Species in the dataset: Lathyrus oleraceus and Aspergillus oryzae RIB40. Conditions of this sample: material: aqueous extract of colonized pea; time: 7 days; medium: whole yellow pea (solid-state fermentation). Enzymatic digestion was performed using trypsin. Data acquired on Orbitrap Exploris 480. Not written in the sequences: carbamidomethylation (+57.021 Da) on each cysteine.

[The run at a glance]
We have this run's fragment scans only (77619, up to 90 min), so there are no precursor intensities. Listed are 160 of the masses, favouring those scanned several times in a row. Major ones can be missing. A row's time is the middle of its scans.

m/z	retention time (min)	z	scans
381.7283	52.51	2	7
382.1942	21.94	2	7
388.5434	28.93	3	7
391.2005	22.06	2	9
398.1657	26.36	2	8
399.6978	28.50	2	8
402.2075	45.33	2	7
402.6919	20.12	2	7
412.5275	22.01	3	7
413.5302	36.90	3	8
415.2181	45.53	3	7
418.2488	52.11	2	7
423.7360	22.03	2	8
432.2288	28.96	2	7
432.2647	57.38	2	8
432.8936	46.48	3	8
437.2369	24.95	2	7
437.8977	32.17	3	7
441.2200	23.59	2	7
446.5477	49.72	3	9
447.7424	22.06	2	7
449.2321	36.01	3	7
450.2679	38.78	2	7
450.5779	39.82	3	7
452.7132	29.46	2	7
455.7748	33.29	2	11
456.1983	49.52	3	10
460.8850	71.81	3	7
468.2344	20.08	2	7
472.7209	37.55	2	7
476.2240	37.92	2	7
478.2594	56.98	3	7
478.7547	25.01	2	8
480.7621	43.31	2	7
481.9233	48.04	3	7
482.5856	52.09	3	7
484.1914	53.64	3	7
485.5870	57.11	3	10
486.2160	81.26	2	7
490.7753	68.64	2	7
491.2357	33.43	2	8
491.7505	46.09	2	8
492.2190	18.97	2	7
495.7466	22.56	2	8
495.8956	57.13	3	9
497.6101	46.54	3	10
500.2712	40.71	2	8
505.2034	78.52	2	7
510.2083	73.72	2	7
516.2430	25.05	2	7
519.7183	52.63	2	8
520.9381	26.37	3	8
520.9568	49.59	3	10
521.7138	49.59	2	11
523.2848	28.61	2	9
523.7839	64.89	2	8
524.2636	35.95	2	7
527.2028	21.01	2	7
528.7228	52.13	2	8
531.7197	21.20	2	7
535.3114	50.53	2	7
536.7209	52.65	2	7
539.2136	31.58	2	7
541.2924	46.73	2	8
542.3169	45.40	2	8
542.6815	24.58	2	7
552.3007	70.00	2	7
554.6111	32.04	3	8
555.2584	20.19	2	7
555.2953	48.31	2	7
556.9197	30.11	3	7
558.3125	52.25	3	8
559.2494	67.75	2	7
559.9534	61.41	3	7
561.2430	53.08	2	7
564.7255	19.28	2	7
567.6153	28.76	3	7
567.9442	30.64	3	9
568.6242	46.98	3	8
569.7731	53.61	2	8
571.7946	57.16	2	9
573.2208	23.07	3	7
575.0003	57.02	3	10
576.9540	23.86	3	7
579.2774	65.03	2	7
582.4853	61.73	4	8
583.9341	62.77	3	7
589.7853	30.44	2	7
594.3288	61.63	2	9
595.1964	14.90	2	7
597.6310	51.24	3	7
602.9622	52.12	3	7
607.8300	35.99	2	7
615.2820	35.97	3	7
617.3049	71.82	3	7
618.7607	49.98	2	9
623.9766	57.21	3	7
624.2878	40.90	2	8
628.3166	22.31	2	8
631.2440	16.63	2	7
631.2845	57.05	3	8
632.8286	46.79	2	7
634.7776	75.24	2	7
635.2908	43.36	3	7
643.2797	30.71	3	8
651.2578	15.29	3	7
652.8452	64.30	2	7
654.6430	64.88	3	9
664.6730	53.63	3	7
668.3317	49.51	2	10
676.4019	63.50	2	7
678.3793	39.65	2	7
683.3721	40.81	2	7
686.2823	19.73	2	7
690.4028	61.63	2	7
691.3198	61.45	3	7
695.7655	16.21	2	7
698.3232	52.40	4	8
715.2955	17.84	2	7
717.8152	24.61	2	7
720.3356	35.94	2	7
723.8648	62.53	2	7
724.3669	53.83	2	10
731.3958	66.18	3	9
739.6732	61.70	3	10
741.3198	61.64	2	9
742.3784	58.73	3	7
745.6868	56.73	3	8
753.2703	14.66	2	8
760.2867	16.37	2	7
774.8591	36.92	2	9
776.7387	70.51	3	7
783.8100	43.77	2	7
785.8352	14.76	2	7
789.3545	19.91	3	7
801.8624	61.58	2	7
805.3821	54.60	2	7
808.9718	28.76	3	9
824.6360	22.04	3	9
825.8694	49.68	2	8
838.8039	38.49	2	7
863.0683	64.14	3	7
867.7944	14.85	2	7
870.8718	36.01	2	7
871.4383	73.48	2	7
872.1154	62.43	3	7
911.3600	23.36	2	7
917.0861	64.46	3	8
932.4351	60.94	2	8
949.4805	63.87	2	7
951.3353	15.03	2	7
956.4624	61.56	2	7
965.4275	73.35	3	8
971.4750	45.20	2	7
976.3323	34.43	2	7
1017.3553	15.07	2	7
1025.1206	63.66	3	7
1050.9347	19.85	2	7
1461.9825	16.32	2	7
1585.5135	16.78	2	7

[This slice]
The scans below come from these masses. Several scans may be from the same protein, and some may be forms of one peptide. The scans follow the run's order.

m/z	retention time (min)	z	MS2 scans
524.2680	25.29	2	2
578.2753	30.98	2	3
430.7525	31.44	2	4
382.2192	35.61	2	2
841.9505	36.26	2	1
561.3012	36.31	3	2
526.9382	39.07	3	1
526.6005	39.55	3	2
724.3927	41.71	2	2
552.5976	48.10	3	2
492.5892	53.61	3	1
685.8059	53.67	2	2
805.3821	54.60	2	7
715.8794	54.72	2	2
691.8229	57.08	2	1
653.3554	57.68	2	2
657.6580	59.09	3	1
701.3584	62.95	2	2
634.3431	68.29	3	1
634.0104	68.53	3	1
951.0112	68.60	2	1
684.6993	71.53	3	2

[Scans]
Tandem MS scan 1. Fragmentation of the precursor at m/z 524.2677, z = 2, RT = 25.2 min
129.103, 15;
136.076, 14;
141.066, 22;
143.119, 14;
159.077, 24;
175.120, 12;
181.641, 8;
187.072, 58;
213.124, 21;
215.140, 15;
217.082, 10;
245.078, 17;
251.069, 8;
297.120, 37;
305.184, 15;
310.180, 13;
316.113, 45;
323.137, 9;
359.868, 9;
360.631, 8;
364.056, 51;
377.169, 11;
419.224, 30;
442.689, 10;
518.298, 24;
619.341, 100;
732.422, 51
Assignment: ADEITVNTGK
Confidence in the match: 99%
Matched peaks: 129.103 y1-H2O, 159.077 a2, 187.072 b2, 215.140 int IT, 217.082 int DE-CO, 245.078 int DE, 305.184 y3, 310.180 y6²⁺, 316.113 b3, 419.224 y4, 518.298 y5, 619.341 y6, 732.422 y7

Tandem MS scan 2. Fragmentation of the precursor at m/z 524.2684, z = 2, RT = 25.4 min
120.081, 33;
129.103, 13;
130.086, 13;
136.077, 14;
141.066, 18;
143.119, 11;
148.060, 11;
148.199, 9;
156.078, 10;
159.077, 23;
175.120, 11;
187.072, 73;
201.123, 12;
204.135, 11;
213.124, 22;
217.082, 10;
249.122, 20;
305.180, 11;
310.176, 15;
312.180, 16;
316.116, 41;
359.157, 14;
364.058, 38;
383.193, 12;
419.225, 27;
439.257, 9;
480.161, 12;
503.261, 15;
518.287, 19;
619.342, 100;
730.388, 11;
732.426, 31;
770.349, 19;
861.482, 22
The same precursor as scan 1 and at about the same time. Recurring here: that scan's b2, b3, y3, y4, y5, y6, y6²⁺ and y7.
Assignment: ADEITVNTGK
Confidence in the match: 99%
Matched peaks: 129.103 y1-H2O, 130.086 y1-NH3, 159.077 a2, 187.072 b2, 201.123 int TV, 204.135 y2, 305.180 y3, 310.176 y6²⁺, 316.116 b3, 419.225 y4, 518.287 y5, 619.342 y6, 732.426 y7, 861.482 y8

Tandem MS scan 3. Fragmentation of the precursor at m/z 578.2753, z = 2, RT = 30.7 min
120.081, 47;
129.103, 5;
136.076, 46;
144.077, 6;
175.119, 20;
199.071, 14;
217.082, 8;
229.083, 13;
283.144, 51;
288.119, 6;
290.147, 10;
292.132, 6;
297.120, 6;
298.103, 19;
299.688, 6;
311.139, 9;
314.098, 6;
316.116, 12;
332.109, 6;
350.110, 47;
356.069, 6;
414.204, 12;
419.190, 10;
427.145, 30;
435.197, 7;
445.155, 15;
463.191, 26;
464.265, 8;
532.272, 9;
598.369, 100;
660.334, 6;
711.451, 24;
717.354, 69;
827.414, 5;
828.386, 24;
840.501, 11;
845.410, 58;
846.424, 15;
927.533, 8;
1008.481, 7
Assignment: FYQGQIEDR
Confidence in the match: 99%
Matched peaks: 120.081 immonium F, 136.076 immonium Y, 175.119 y1, 283.144 a2, 290.147 y2, 292.132 int YQ, 311.139 b2, 414.204 y7-H2O²⁺, 419.190 y3, 532.272 y4, 660.334 y5, 717.354 y6, 827.414 y7-H2O, 828.386 y7-NH3, 845.410 y7, 1008.481 y8

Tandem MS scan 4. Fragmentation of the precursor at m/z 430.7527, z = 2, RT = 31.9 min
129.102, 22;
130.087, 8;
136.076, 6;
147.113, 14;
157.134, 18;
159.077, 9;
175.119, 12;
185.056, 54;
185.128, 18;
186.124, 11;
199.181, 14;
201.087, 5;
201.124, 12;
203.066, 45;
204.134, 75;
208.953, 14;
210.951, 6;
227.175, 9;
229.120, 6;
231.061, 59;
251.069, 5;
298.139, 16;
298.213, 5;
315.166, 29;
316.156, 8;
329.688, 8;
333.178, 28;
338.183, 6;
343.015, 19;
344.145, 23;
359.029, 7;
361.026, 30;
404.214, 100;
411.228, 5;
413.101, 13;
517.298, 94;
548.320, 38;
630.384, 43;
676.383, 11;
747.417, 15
Assignment: IAQPLYR
Confidence in the match: 80%
Matched peaks: 136.076 immonium Y, 157.134 a2, 175.119 y1, 185.128 b2, 338.183 y2, 548.320 y4, 676.383 y5, 747.417 y6
Another precursor seems to contribute: DDLLAEGK [z=2] - 147.113 y1, 204.134 y2, 231.061 b2, 333.178 y3, 344.145 b3, 404.214 y4, 517.298 y5, 630.384 y6

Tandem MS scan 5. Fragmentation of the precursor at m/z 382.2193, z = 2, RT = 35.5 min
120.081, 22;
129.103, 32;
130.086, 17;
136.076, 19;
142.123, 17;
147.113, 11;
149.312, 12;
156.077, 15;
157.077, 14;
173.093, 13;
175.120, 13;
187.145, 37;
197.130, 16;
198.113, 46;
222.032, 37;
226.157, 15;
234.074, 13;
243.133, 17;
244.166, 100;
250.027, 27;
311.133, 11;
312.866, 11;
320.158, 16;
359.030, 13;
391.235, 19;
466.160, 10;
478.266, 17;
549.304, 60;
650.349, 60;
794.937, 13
Assignment: LTASFPK
Confidence in the match: 99%
Matched peaks: 120.081 immonium F, 129.103 y1-H2O, 130.086 y1-NH3, 147.113 y1, 173.093 int TA, 187.145 a2, 197.130 b2-H2O, 226.157 y2-H2O, 244.166 y2, 391.235 y3, 478.266 y4, 549.304 y5, 650.349 y6

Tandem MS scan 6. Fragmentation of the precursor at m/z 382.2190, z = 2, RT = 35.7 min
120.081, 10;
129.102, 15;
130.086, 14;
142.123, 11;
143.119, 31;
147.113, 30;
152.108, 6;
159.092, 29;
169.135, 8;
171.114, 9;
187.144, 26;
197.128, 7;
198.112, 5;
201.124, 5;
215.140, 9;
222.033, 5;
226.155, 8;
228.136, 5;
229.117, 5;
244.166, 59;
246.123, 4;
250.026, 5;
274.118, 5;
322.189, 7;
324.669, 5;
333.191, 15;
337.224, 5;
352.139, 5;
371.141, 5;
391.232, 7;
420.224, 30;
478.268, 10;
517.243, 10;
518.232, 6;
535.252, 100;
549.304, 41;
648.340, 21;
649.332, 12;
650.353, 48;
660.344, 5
The same precursor as scan 5 and at about the same time. Shared peaks include that scan's y1, y2, y3, y4, y5 and y6.
Assignment: LTASFPK
Confidence in the match: 99%
Matched peaks: 120.081 immonium F, 129.102 y1-H2O, 130.086 y1-NH3, 147.113 y1, 187.144 a2, 197.128 b2-H2O, 215.140 b2, 226.155 y2-H2O, 244.166 y2, 391.232 y3, 478.268 y4, 549.304 y5, 650.353 y6

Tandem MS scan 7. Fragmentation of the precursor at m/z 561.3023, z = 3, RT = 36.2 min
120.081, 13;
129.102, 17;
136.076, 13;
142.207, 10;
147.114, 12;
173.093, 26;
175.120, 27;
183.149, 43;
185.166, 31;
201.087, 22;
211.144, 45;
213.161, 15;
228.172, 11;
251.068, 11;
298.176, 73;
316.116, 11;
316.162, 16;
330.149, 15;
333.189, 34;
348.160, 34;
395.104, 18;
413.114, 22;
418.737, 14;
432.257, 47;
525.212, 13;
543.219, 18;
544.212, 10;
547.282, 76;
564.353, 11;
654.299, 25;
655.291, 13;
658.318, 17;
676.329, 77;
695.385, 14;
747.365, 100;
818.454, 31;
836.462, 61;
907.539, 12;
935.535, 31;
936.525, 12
Assignment: LVLHTQSGVAEDVSAR
Confidence in the match: 99%
Matched peaks: 173.093 int AE-CO, 175.120 y1, 185.166 a2, 201.087 int AE, 213.161 b2, 316.116 int AED, 316.162 y3-NH3, 333.189 y3, 418.737 b8²⁺, 432.257 y4, 547.282 y5, 564.353 b5, 658.318 y6-H2O, 676.329 y6, 747.365 y7, 818.454 b8-H2O, 836.462 b8, 907.539 a9, 935.535 b9

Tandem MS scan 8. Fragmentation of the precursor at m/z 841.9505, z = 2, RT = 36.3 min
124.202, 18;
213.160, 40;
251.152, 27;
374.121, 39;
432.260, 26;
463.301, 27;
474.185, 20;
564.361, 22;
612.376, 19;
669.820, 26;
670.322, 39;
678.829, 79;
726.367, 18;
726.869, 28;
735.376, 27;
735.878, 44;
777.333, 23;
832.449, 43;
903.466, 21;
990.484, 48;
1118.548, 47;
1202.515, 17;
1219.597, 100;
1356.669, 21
Assignment: LVLHTQSGVAEDVSAR isolated at M+1
Confidence in the match: 90%
Matched peaks: 213.160 b2, 251.152 int LH, 432.260 y4, 463.301 b4, 564.361 b5, 669.820 y13-H2O²⁺, 670.322 y13-NH3²⁺, 678.829 y13²⁺, 726.367 y14-H2O²⁺, 726.869 y14-NH3²⁺, 735.376 y14²⁺, 735.878 y14²⁺ iso1, 832.449 parent-H2O²⁺, 903.466 y9, 990.484 y10, 1118.548 y11, 1219.597 y12, 1356.669 y13

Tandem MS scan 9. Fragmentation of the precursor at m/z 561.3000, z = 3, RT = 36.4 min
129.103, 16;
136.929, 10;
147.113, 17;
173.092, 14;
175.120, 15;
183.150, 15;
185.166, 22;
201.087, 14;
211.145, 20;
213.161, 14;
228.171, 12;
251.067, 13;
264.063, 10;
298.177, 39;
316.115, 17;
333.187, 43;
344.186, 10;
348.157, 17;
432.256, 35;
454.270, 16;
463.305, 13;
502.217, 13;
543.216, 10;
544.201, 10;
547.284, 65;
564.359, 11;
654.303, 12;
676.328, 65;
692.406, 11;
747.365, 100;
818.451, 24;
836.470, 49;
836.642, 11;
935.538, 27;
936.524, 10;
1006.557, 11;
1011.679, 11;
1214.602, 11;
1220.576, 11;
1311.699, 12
Same precursor as scan 7 and at about the same time. The peaks in common include that scan's b8, b9, y1, y3, y4, y5, y6 and y7.
Assignment: LVLHTQSGVAEDVSAR
Confidence in the match: 99%
Matched peaks: 173.092 int AE-CO, 175.120 y1, 185.166 a2, 201.087 int AE, 213.161 b2, 316.115 int AED, 333.187 y3, 432.256 y4, 463.305 b4, 547.284 y5, 564.359 b5, 676.328 y6, 692.406 b6, 747.365 y7, 818.451 b8-H2O, 836.470 b8, 935.538 b9, 1006.557 b10

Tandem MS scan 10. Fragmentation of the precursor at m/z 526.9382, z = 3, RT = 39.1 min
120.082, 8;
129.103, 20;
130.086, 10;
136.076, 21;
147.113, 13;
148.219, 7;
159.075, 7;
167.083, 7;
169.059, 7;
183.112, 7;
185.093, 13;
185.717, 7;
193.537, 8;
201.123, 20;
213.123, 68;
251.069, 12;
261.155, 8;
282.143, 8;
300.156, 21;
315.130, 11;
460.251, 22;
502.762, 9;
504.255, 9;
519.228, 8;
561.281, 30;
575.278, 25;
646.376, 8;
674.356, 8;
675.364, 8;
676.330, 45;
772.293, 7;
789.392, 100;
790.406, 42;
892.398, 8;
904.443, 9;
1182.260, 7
Assignment: RYPSGLDITDAGANK isolated at M+1
Confidence in the match: 99%
Matched peaks: 129.103 y1-H2O, 130.086 y1-NH3, 136.076 immonium Y, 147.113 y1, 167.083 int PS-H2O, 185.093 int PS, 261.155 y2, 315.130 int DAGA, 460.251 y5, 504.255 b4, 561.281 b5, 575.278 y6, 674.356 b6, 675.364 b6 iso1, 676.330 y7, 789.392 b7, 904.443 y9

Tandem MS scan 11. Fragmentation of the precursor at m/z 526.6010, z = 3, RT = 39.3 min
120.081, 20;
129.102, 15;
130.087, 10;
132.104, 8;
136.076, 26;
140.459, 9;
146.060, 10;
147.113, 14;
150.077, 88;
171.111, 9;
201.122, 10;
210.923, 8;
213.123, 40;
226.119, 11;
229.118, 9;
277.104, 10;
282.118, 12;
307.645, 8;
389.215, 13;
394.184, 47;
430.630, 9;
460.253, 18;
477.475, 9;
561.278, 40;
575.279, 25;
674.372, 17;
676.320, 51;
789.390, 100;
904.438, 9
Assignment: RYPSGLDITDAGANK
Confidence in the match: 99%
Matched peaks: 129.102 y1-H2O, 130.087 y1-NH3, 136.076 immonium Y, 147.113 y1, 201.122 int LD-CO, 229.118 int LD, 389.215 y4, 460.253 y5, 561.278 b5, 575.279 y6, 676.320 y7, 789.390 b7, 904.438 y9

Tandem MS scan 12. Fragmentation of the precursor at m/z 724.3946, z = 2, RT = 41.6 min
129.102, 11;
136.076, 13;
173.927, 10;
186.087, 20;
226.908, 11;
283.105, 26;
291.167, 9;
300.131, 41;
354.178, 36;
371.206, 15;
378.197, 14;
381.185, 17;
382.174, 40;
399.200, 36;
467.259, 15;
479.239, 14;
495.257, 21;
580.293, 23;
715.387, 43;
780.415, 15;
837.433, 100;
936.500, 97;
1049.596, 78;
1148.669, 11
Assignment: QGNVIVGSITTSSGK
Confidence in the match: 99%
Matched peaks: 129.102 y1-H2O, 186.087 b2, 283.105 b3-NH3, 291.167 y3, 300.131 b3, 371.206 a4, 378.197 y4, 381.185 b4-H2O, 382.174 b4-NH3, 399.200 b4, 479.239 y5, 495.257 b5-NH3, 580.293 y6, 715.387 parent-H2O²⁺, 780.415 y8, 837.433 y9, 936.500 y10, 1049.596 y11, 1148.669 y12

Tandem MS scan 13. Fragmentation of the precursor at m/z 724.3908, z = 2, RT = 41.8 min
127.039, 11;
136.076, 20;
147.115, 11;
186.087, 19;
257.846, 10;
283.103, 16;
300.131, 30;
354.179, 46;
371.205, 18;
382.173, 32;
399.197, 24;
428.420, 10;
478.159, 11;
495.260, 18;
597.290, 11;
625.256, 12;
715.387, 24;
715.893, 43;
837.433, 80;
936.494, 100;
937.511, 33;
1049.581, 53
The same precursor as scan 12 and at about the same time. Recurring here: that scan's b2, b3, b4, y9, y10 and y11.
Assignment: QGNVIVGSITTSSGK
Confidence in the match: 90%
Matched peaks: 147.115 y1, 186.087 b2, 283.103 b3-NH3, 300.131 b3, 371.205 a4, 382.173 b4-NH3, 399.197 b4, 495.260 b5-NH3, 715.387 parent-H2O²⁺, 837.433 y9, 936.494 y10, 1049.581 y11

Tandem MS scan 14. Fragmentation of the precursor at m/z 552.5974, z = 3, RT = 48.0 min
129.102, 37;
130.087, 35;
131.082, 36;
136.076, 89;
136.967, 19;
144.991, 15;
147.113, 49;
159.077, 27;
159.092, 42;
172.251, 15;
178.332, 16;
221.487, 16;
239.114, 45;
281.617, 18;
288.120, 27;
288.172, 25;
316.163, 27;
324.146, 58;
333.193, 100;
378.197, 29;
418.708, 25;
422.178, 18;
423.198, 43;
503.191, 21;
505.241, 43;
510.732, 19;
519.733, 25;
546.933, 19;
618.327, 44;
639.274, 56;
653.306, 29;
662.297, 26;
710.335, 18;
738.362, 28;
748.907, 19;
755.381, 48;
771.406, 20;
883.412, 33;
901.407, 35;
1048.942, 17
Assignment: HTGEVDVYHIGDWK
Confidence in the match: 99%
Matched peaks: 129.102 y1-H2O, 130.087 y1-NH3, 131.082 int TG-CO, 136.076 immonium Y, 147.113 y1, 159.077 int TG, 159.092 immonium W, 239.114 b2, 288.120 int TGE, 316.163 y2-NH3, 333.193 y2, 378.197 y6²⁺, 423.198 int HIGD, 505.241 y4, 510.732 b9-H2O²⁺, 519.733 b9²⁺, 618.327 y5, 639.274 b6, 653.306 b12-H2O²⁺, 662.297 b12²⁺, 738.362 y6-NH3, 755.381 y6, 901.407 b8

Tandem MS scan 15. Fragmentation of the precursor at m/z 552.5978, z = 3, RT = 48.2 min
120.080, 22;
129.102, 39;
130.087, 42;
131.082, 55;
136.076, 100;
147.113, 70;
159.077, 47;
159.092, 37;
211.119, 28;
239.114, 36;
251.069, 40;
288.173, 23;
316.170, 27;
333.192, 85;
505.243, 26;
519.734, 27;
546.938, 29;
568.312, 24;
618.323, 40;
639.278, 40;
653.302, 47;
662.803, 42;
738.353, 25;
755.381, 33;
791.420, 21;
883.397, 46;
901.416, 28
Same precursor as scan 14 and at about the same time. The peaks in common include scan 14's b6, b8, b9²⁺, y1, y2, y4, y5 and y6.
Assignment: HTGEVDVYHIGDWK
Confidence in the match: 99%
Matched peaks: 129.102 y1-H2O, 130.087 y1-NH3, 131.082 int TG-CO, 136.076 immonium Y, 147.113 y1, 159.077 int TG, 159.092 immonium W, 211.119 a2, 239.114 b2, 316.170 y2-NH3, 333.192 y2, 505.243 y4, 519.734 b9²⁺, 618.323 y5, 639.278 b6, 653.302 b12-H2O²⁺, 738.353 b7, 755.381 y6, 883.397 b8-H2O, 901.416 b8

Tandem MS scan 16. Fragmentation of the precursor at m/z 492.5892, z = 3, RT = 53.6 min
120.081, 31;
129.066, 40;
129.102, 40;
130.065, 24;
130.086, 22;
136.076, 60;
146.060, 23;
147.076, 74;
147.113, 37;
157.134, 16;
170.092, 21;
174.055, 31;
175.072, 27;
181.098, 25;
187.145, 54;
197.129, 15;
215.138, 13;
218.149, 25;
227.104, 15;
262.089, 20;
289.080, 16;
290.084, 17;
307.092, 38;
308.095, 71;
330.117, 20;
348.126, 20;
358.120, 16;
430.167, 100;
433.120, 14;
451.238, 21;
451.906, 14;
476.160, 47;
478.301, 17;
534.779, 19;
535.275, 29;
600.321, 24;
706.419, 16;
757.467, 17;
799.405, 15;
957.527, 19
Assignment: SSTIENHLDFLAK isolated at M+1
Confidence in the match: 99%
Matched peaks: 120.081 immonium F, 129.102 y1-H2O, 130.086 y1-NH3, 147.076 a2, 147.113 y1, 175.072 b2, 218.149 y2, 478.301 y4, 534.779 y9-H2O²⁺, 535.275 y9-NH3²⁺, 600.321 y10²⁺, 706.419 y6, 957.527 y8

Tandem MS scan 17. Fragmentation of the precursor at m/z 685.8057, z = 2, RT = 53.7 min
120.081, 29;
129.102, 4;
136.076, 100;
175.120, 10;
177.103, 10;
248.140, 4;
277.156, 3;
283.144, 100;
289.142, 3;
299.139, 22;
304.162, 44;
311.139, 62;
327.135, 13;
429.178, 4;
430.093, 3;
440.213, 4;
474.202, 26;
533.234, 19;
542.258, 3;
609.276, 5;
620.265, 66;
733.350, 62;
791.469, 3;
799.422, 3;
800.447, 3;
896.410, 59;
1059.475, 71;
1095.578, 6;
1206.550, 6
Assignment: YFYYLSGGDER isolated at M+1
Confidence in the match: 99%
Matched peaks: 120.081 immonium F, 136.076 immonium Y, 175.120 y1, 277.156 int YL, 283.144 a2, 299.139 int YY-CO, 304.162 y2, 311.139 b2, 327.135 int YY, 474.202 b3, 533.234 y5, 620.265 y6, 733.350 y7, 896.410 y8, 1059.475 y9, 1206.550 y10

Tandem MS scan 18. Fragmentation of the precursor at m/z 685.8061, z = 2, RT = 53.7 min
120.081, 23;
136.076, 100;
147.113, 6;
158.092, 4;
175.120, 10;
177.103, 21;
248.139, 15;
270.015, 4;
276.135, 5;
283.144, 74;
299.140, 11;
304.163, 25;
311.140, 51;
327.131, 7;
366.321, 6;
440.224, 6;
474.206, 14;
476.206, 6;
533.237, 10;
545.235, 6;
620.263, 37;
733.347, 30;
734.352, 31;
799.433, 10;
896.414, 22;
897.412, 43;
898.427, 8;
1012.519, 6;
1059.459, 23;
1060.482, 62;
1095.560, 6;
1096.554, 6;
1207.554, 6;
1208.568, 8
Assignment: YFYYLSGGDER isolated at M+1
Confidence in the match: 99%
Matched peaks: 120.081 immonium F, 136.076 immonium Y, 158.092 y1-NH3, 175.120 y1, 283.144 a2, 304.163 y2, 311.140 b2, 474.206 b3, 476.206 y4, 533.237 y5, 620.263 y6, 733.347 y7, 734.352 y7 iso1, 896.414 y8, 897.412 y8 iso1, 1059.459 y9

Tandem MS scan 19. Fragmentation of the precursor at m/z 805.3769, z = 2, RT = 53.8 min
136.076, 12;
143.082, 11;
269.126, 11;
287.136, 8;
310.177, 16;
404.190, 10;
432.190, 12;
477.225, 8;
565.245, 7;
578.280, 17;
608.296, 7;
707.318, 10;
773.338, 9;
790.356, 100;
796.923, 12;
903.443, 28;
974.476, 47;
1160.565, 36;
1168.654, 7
Assignment: AAGSYWALPDTSNEK
Confidence in the match: 99%
Matched peaks: 136.076 immonium Y, 143.082 b2, 269.126 b4-H2O, 287.136 b4, 432.190 b5-H2O, 477.225 y4, 578.280 y5, 707.318 b7, 773.338 y7-NH3, 790.356 y7, 903.443 y8, 974.476 y9, 1160.565 y10

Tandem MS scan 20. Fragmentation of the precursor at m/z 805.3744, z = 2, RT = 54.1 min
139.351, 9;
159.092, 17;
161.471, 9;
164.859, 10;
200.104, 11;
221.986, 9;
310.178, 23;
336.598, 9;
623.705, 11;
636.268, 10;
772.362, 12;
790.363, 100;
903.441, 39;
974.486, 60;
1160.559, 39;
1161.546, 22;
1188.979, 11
Same precursor as scan 19 and at about the same time. The peaks in common include that scan's y7, y8, y9 and y10.
Assignment: AAGSYWALPDTSNEK
Confidence in the match: 90%
Matched peaks: 159.092 immonium W, 200.104 b3, 636.268 b6, 772.362 y7-H2O, 790.363 y7, 903.441 y8, 974.486 y9, 1160.559 y10

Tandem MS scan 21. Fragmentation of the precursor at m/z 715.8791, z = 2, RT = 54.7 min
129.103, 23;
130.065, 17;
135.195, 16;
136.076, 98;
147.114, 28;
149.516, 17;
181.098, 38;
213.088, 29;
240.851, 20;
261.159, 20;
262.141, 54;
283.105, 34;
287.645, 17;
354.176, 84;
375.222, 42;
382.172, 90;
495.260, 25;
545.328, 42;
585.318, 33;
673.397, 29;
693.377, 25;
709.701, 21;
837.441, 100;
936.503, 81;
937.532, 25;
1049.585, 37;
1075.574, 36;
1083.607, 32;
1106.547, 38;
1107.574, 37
Compared with scan 13, this peptide measures about 17.02 Da lighter. The peaks in common include that scan's y1, y9, y10 and y11. Moved by the same mass: that scan's b3 to 283.105, b4 to 382.172.
Assignment: [Gln->pyro-Glu]-QGNVIVGSITTSSGK
Confidence in the match: 90%
Matched peaks: 129.103 y1-H2O, 147.114 y1, 283.105 b3, 354.176 a4, 382.172 b4, 495.260 b5, 693.377 y7, 837.441 y9, 936.503 y10, 1049.585 y11

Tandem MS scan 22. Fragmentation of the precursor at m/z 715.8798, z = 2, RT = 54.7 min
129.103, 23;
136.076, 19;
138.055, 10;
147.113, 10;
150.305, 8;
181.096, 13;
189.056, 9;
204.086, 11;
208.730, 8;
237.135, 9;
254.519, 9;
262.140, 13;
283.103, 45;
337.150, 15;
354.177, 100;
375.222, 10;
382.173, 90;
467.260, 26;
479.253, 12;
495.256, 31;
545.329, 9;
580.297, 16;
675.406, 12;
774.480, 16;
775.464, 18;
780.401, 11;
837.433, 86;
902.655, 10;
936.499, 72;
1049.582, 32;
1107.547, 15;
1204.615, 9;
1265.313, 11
The same precursor as scan 21 and at about the same time. Shared peaks include that scan's b3, b4, b5, y1, y9, y10 and y11.
Assignment: [Gln->pyro-Glu]-QGNVIVGSITTSSGK
Confidence in the match: 99%
Matched peaks: 129.103 y1-H2O, 147.113 y1, 283.103 b3, 354.177 a4, 382.173 b4, 467.260 a5, 479.253 y5, 495.256 b5, 580.297 y6, 780.401 y8, 837.433 y9, 936.499 y10, 1049.582 y11

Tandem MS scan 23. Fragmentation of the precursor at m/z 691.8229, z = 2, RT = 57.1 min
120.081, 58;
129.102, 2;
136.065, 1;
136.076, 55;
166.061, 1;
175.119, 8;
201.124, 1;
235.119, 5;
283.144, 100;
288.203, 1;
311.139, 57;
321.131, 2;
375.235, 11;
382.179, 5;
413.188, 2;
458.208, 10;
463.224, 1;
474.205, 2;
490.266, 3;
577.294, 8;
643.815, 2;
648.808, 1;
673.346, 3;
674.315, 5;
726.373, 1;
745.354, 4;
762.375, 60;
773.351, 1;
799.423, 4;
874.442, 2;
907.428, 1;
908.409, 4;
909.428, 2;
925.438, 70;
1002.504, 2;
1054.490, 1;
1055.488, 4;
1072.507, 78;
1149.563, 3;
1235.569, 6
Assignment: FYFYANSDSIR
Confidence in the match: 99%
Matched peaks: 120.081 immonium F, 136.076 immonium Y, 175.119 y1, 201.124 int SI, 283.144 a2, 288.203 y2, 311.139 b2, 375.235 y3, 382.179 int FYA, 458.208 b3, 463.224 y8²⁺, 474.205 int YFY, 490.266 y4, 577.294 y5, 674.315 y6-NH3, 745.354 y7-NH3, 762.375 y7, 907.428 y8-H2O, 908.409 y8-NH3, 925.438 y8, 1054.490 y9-H2O, 1055.488 y9-NH3, 1072.507 y9, 1235.569 y10

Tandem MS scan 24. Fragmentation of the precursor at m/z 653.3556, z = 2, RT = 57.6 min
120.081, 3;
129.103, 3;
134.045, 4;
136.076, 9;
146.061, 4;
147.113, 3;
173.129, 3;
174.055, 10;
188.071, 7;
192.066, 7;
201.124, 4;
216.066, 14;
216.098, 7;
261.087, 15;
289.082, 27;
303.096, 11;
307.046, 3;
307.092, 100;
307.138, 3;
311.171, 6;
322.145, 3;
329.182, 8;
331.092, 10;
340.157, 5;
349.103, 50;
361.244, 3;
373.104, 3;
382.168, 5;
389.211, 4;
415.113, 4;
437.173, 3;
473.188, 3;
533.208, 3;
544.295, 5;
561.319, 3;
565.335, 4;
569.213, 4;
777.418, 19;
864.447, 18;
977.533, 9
Assignment: LSQLSPDGFTLK
Confidence in the match: 99%
Matched peaks: 120.081 immonium F, 129.103 y1-H2O, 147.113 y1, 173.129 a2, 201.124 b2, 311.171 b3-H2O, 329.182 b3, 361.244 y3, 389.211 y7²⁺, 544.295 y10-H2O²⁺, 565.335 y5, 777.418 y7, 864.447 y8, 977.533 y9

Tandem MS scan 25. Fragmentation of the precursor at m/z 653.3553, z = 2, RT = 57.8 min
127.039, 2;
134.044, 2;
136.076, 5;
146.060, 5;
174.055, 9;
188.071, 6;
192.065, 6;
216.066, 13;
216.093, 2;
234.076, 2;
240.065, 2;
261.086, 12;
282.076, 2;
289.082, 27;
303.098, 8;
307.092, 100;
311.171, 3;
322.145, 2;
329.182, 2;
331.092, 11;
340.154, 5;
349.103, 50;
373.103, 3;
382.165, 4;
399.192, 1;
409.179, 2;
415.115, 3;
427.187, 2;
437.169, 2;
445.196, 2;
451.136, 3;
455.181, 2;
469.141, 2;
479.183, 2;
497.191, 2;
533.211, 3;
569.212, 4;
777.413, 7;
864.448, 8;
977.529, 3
The same precursor as scan 24 and at about the same time. Shared peaks include that scan's b3, y7, y8 and y9.
Assignment: LSQLSPDGFTLK
Confidence in the match: 90%
Matched peaks: 311.171 b3-H2O, 329.182 b3, 777.413 y7, 864.448 y8, 977.529 y9

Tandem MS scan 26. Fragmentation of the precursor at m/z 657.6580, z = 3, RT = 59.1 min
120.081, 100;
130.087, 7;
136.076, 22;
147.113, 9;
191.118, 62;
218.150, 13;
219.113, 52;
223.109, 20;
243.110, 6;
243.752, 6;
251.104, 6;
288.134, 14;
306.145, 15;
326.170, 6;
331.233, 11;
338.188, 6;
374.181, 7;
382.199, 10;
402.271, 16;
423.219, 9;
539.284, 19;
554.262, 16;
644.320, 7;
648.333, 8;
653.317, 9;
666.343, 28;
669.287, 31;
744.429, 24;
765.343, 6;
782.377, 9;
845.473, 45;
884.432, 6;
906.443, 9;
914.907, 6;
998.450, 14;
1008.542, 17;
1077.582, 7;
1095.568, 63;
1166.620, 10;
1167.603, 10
Assignment: WTGHAIPPLDTIDSEYR
Confidence in the match: 99%
Matched peaks: 136.076 immonium Y, 288.134 b2, 338.188 y2, 382.199 b7²⁺, 554.262 y4, 644.320 y11-H2O²⁺, 648.333 b6-H2O, 653.317 y11²⁺, 666.343 b6, 669.287 y5, 765.343 y6-NH3, 782.377 y6, 884.432 y16-NH3²⁺, 998.450 y8
Another precursor seems to contribute: FASYTNDIALAK [z=2] - 147.113 y1, 218.150 y2, 219.113 b2, 306.145 b3, 402.271 y4, 744.429 y7, 845.473 y8, 1008.542 y9, 1166.620 y11

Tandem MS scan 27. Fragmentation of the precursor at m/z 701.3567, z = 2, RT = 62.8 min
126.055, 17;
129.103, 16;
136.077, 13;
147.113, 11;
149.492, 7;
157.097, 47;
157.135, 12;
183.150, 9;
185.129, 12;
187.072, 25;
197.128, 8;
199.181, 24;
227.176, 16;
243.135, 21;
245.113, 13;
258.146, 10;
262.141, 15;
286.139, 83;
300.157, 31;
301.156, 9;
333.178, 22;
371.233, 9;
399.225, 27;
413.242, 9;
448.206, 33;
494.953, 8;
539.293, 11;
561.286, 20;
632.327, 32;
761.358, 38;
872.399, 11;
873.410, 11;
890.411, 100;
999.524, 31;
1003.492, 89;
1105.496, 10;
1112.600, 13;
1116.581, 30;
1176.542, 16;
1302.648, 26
Assignment: VGELLEEAIDADK
Confidence in the match: 99%
Matched peaks: 129.103 a2, 147.113 y1, 157.097 b2, 157.135 int AI-CO, 185.129 int AI, 187.072 int GE, 199.181 int LL-CO, 227.176 int LL, 243.135 int EL, 245.113 y2-NH3, 258.146 a3, 262.141 y2, 286.139 b3, 300.157 int GEL, 333.178 y3, 399.225 b4, 413.242 int GELL, 448.206 y4, 561.286 y5, 632.327 y6, 872.399 y8-H2O, 890.411 y8, 1003.492 y9, 1116.581 y10, 1302.648 y12

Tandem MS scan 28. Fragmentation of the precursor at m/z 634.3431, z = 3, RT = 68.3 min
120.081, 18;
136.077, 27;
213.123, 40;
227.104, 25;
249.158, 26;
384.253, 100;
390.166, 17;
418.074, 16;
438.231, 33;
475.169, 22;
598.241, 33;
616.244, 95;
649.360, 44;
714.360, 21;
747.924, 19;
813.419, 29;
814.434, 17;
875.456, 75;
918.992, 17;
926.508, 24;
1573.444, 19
Assignment: YINEPPVLVPEPEYIK isolated at M+1
Confidence in the match: 90%
Matched peaks: 136.077 immonium Y, 249.158 a2, 390.166 int PEY, 438.231 y7²⁺, 649.360 y5, 813.419 b7, 875.456 y7, 926.508 b8

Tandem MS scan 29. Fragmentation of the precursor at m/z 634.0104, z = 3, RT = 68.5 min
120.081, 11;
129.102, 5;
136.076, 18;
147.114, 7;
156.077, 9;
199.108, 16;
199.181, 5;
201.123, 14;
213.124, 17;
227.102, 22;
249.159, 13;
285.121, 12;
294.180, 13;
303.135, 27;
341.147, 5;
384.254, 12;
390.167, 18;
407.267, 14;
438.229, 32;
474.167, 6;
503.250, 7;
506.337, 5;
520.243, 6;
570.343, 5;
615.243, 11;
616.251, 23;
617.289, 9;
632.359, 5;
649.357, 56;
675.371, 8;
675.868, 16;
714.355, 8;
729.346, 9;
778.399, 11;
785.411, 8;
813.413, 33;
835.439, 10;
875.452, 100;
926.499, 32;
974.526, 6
Assignment: YINEPPVLVPEPEYIK
Confidence in the match: 99%
Matched peaks: 129.102 y1-H2O, 136.076 immonium Y, 147.114 y1, 199.108 int EP-CO, 227.102 int EP, 249.159 a2, 294.180 int PPV, 341.147 int NEP, 390.167 int PEY, 407.267 int PPVL, 438.229 y7²⁺, 503.250 int PEYI, 506.337 int PPVLV, 520.243 b4, 617.289 b5, 649.357 y5, 714.355 b6, 729.346 int PEPEYI, 778.399 y6, 813.413 b7, 875.452 y7, 926.499 b8, 974.526 y8

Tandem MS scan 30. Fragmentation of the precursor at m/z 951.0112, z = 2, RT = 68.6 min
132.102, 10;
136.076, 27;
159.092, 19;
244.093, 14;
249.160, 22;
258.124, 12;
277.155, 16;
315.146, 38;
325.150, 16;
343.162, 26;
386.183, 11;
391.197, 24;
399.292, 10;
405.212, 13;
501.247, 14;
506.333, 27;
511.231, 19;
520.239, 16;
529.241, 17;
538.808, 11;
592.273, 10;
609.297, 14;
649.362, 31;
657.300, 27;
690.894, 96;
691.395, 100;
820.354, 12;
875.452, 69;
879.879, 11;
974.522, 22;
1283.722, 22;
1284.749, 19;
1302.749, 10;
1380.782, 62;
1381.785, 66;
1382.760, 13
Assignment: YINEPPVLVPEPEYIK isolated at M+1
Confidence in the match: 90%
Matched peaks: 136.076 immonium Y, 244.093 int NE, 249.160 a2, 277.155 b2, 391.197 b3, 506.333 int PPVLV, 520.239 b4, 649.362 y5, 690.894 y12²⁺, 691.395 y12²⁺ iso1, 875.452 y7, 974.522 y8, 1283.722 y11, 1380.782 y12, 1381.785 y12 iso1

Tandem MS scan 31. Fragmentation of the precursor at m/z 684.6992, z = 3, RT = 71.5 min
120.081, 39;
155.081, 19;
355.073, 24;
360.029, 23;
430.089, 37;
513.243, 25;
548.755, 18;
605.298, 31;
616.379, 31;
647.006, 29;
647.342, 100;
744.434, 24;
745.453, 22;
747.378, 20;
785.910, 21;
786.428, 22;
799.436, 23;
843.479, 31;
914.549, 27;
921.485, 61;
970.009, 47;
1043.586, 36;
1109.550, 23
Assignment: LPGVDGGYLHEAVQGITGLR
Confidence in the match: 90%
Matched peaks: 155.081 int PG, 605.298 b12²⁺, 616.379 y6, 647.006 y19³⁺, 744.434 y7, 747.378 b15²⁺, 785.910 y15²⁺, 914.549 y9, 921.485 y18²⁺, 970.009 y19²⁺, 1043.586 y10

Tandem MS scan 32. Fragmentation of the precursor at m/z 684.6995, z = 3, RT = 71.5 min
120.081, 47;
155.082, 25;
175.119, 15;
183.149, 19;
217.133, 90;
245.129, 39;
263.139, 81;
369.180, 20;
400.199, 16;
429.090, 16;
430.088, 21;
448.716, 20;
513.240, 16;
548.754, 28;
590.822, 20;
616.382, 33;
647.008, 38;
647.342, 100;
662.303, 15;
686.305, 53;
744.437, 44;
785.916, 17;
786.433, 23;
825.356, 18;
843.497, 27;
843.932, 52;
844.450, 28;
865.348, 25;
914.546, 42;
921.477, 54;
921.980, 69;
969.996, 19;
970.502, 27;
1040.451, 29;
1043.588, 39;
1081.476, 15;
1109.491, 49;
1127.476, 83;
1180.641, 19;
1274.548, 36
The same precursor as scan 31 and at about the same time. Recurring here: scan 31's y6, y7, y9, y10, y15²⁺, y18²⁺, y19²⁺ and y19³⁺.
Assignment: LPGVDGGYLHEAVQGITGLR
Confidence in the match: 99%
Matched peaks: 175.119 y1, 183.149 a2, 590.822 y11²⁺, 616.382 y6, 647.008 y19³⁺, 744.437 y7, 785.916 y15²⁺, 843.497 y8, 914.546 y9, 921.477 y18²⁺, 921.980 y18²⁺ iso1, 969.996 y19²⁺, 970.502 y19²⁺ iso1, 1043.588 y10, 1180.641 y11

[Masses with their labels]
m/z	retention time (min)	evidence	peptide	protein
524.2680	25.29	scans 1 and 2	ADEITVNTGK	DNA, SC011 (Q2U128)
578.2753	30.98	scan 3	FYQGQIEDR	DNA, SC011 (Q2U128)
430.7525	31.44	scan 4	IAQPLYR (uncertain)	DNA, SC011 (Q2U128), if the peptide is right
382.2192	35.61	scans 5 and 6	LTASFPK	DNA, SC011 (Q2U128)
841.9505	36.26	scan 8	LVLHTQSGVAEDVSAR isolated at M+1	DNA, SC011 (Q2U128)
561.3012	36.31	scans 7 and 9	LVLHTQSGVAEDVSAR	DNA, SC011 (Q2U128)
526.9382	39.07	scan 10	RYPSGLDITDAGANK isolated at M+1	DNA, SC011 (Q2U128)
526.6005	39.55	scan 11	RYPSGLDITDAGANK	DNA, SC011 (Q2U128)
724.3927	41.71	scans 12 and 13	QGNVIVGSITTSSGK	DNA, SC011 (Q2U128)
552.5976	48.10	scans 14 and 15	HTGEVDVYHIGDWK	DNA, SC011 (Q2U128)
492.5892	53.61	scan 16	SSTIENHLDFLAK isolated at M+1	DNA, SC011 (Q2U128)
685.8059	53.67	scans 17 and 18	YFYYLSGGDER isolated at M+1	DNA, SC011 (Q2U128)
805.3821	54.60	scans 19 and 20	AAGSYWALPDTSNEK	DNA, SC011 (Q2U128)
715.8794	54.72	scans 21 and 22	[Gln->pyro-Glu]-QGNVIVGSITTSSGK	DNA, SC011 (Q2U128)
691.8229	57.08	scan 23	FYFYANSDSIR	DNA, SC011 (Q2U128)
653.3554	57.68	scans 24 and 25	LSQLSPDGFTLK	DNA, SC011 (Q2U128)
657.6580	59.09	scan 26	WTGHAIPPLDTIDSEYR	DNA, SC011 (Q2U128)
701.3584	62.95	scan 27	VGELLEEAIDADK	DNA, SC011 (Q2U128)
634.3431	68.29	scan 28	YINEPPVLVPEPEYIK isolated at M+1	DNA, SC011 (Q2U128)
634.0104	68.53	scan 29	YINEPPVLVPEPEYIK	DNA, SC011 (Q2U128)
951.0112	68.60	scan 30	YINEPPVLVPEPEYIK isolated at M+1	DNA, SC011 (Q2U128)
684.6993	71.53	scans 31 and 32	LPGVDGGYLHEAVQGITGLR	DNA, SC011 (Q2U128)

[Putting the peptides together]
- Scans 1, 2, 3, 5, 6, 7, 8, 9, 10, 11, 12, 13, 14, 15, 16, 17, 18, 19, 20, 21, 22, 23, 24, 25, 26, 27, 28, 29, 30, 31 and 32: 16 peptides of DNA, SC011 (AO090011000198, Q2U128). These scans cover residues 90-106, 132-163, 171-186, 239-249, 288-307, 349-360, 402-416, 495-510, 514-550, 614-627 and 655-678 of its 928 residues. Scan 4 may belong here too.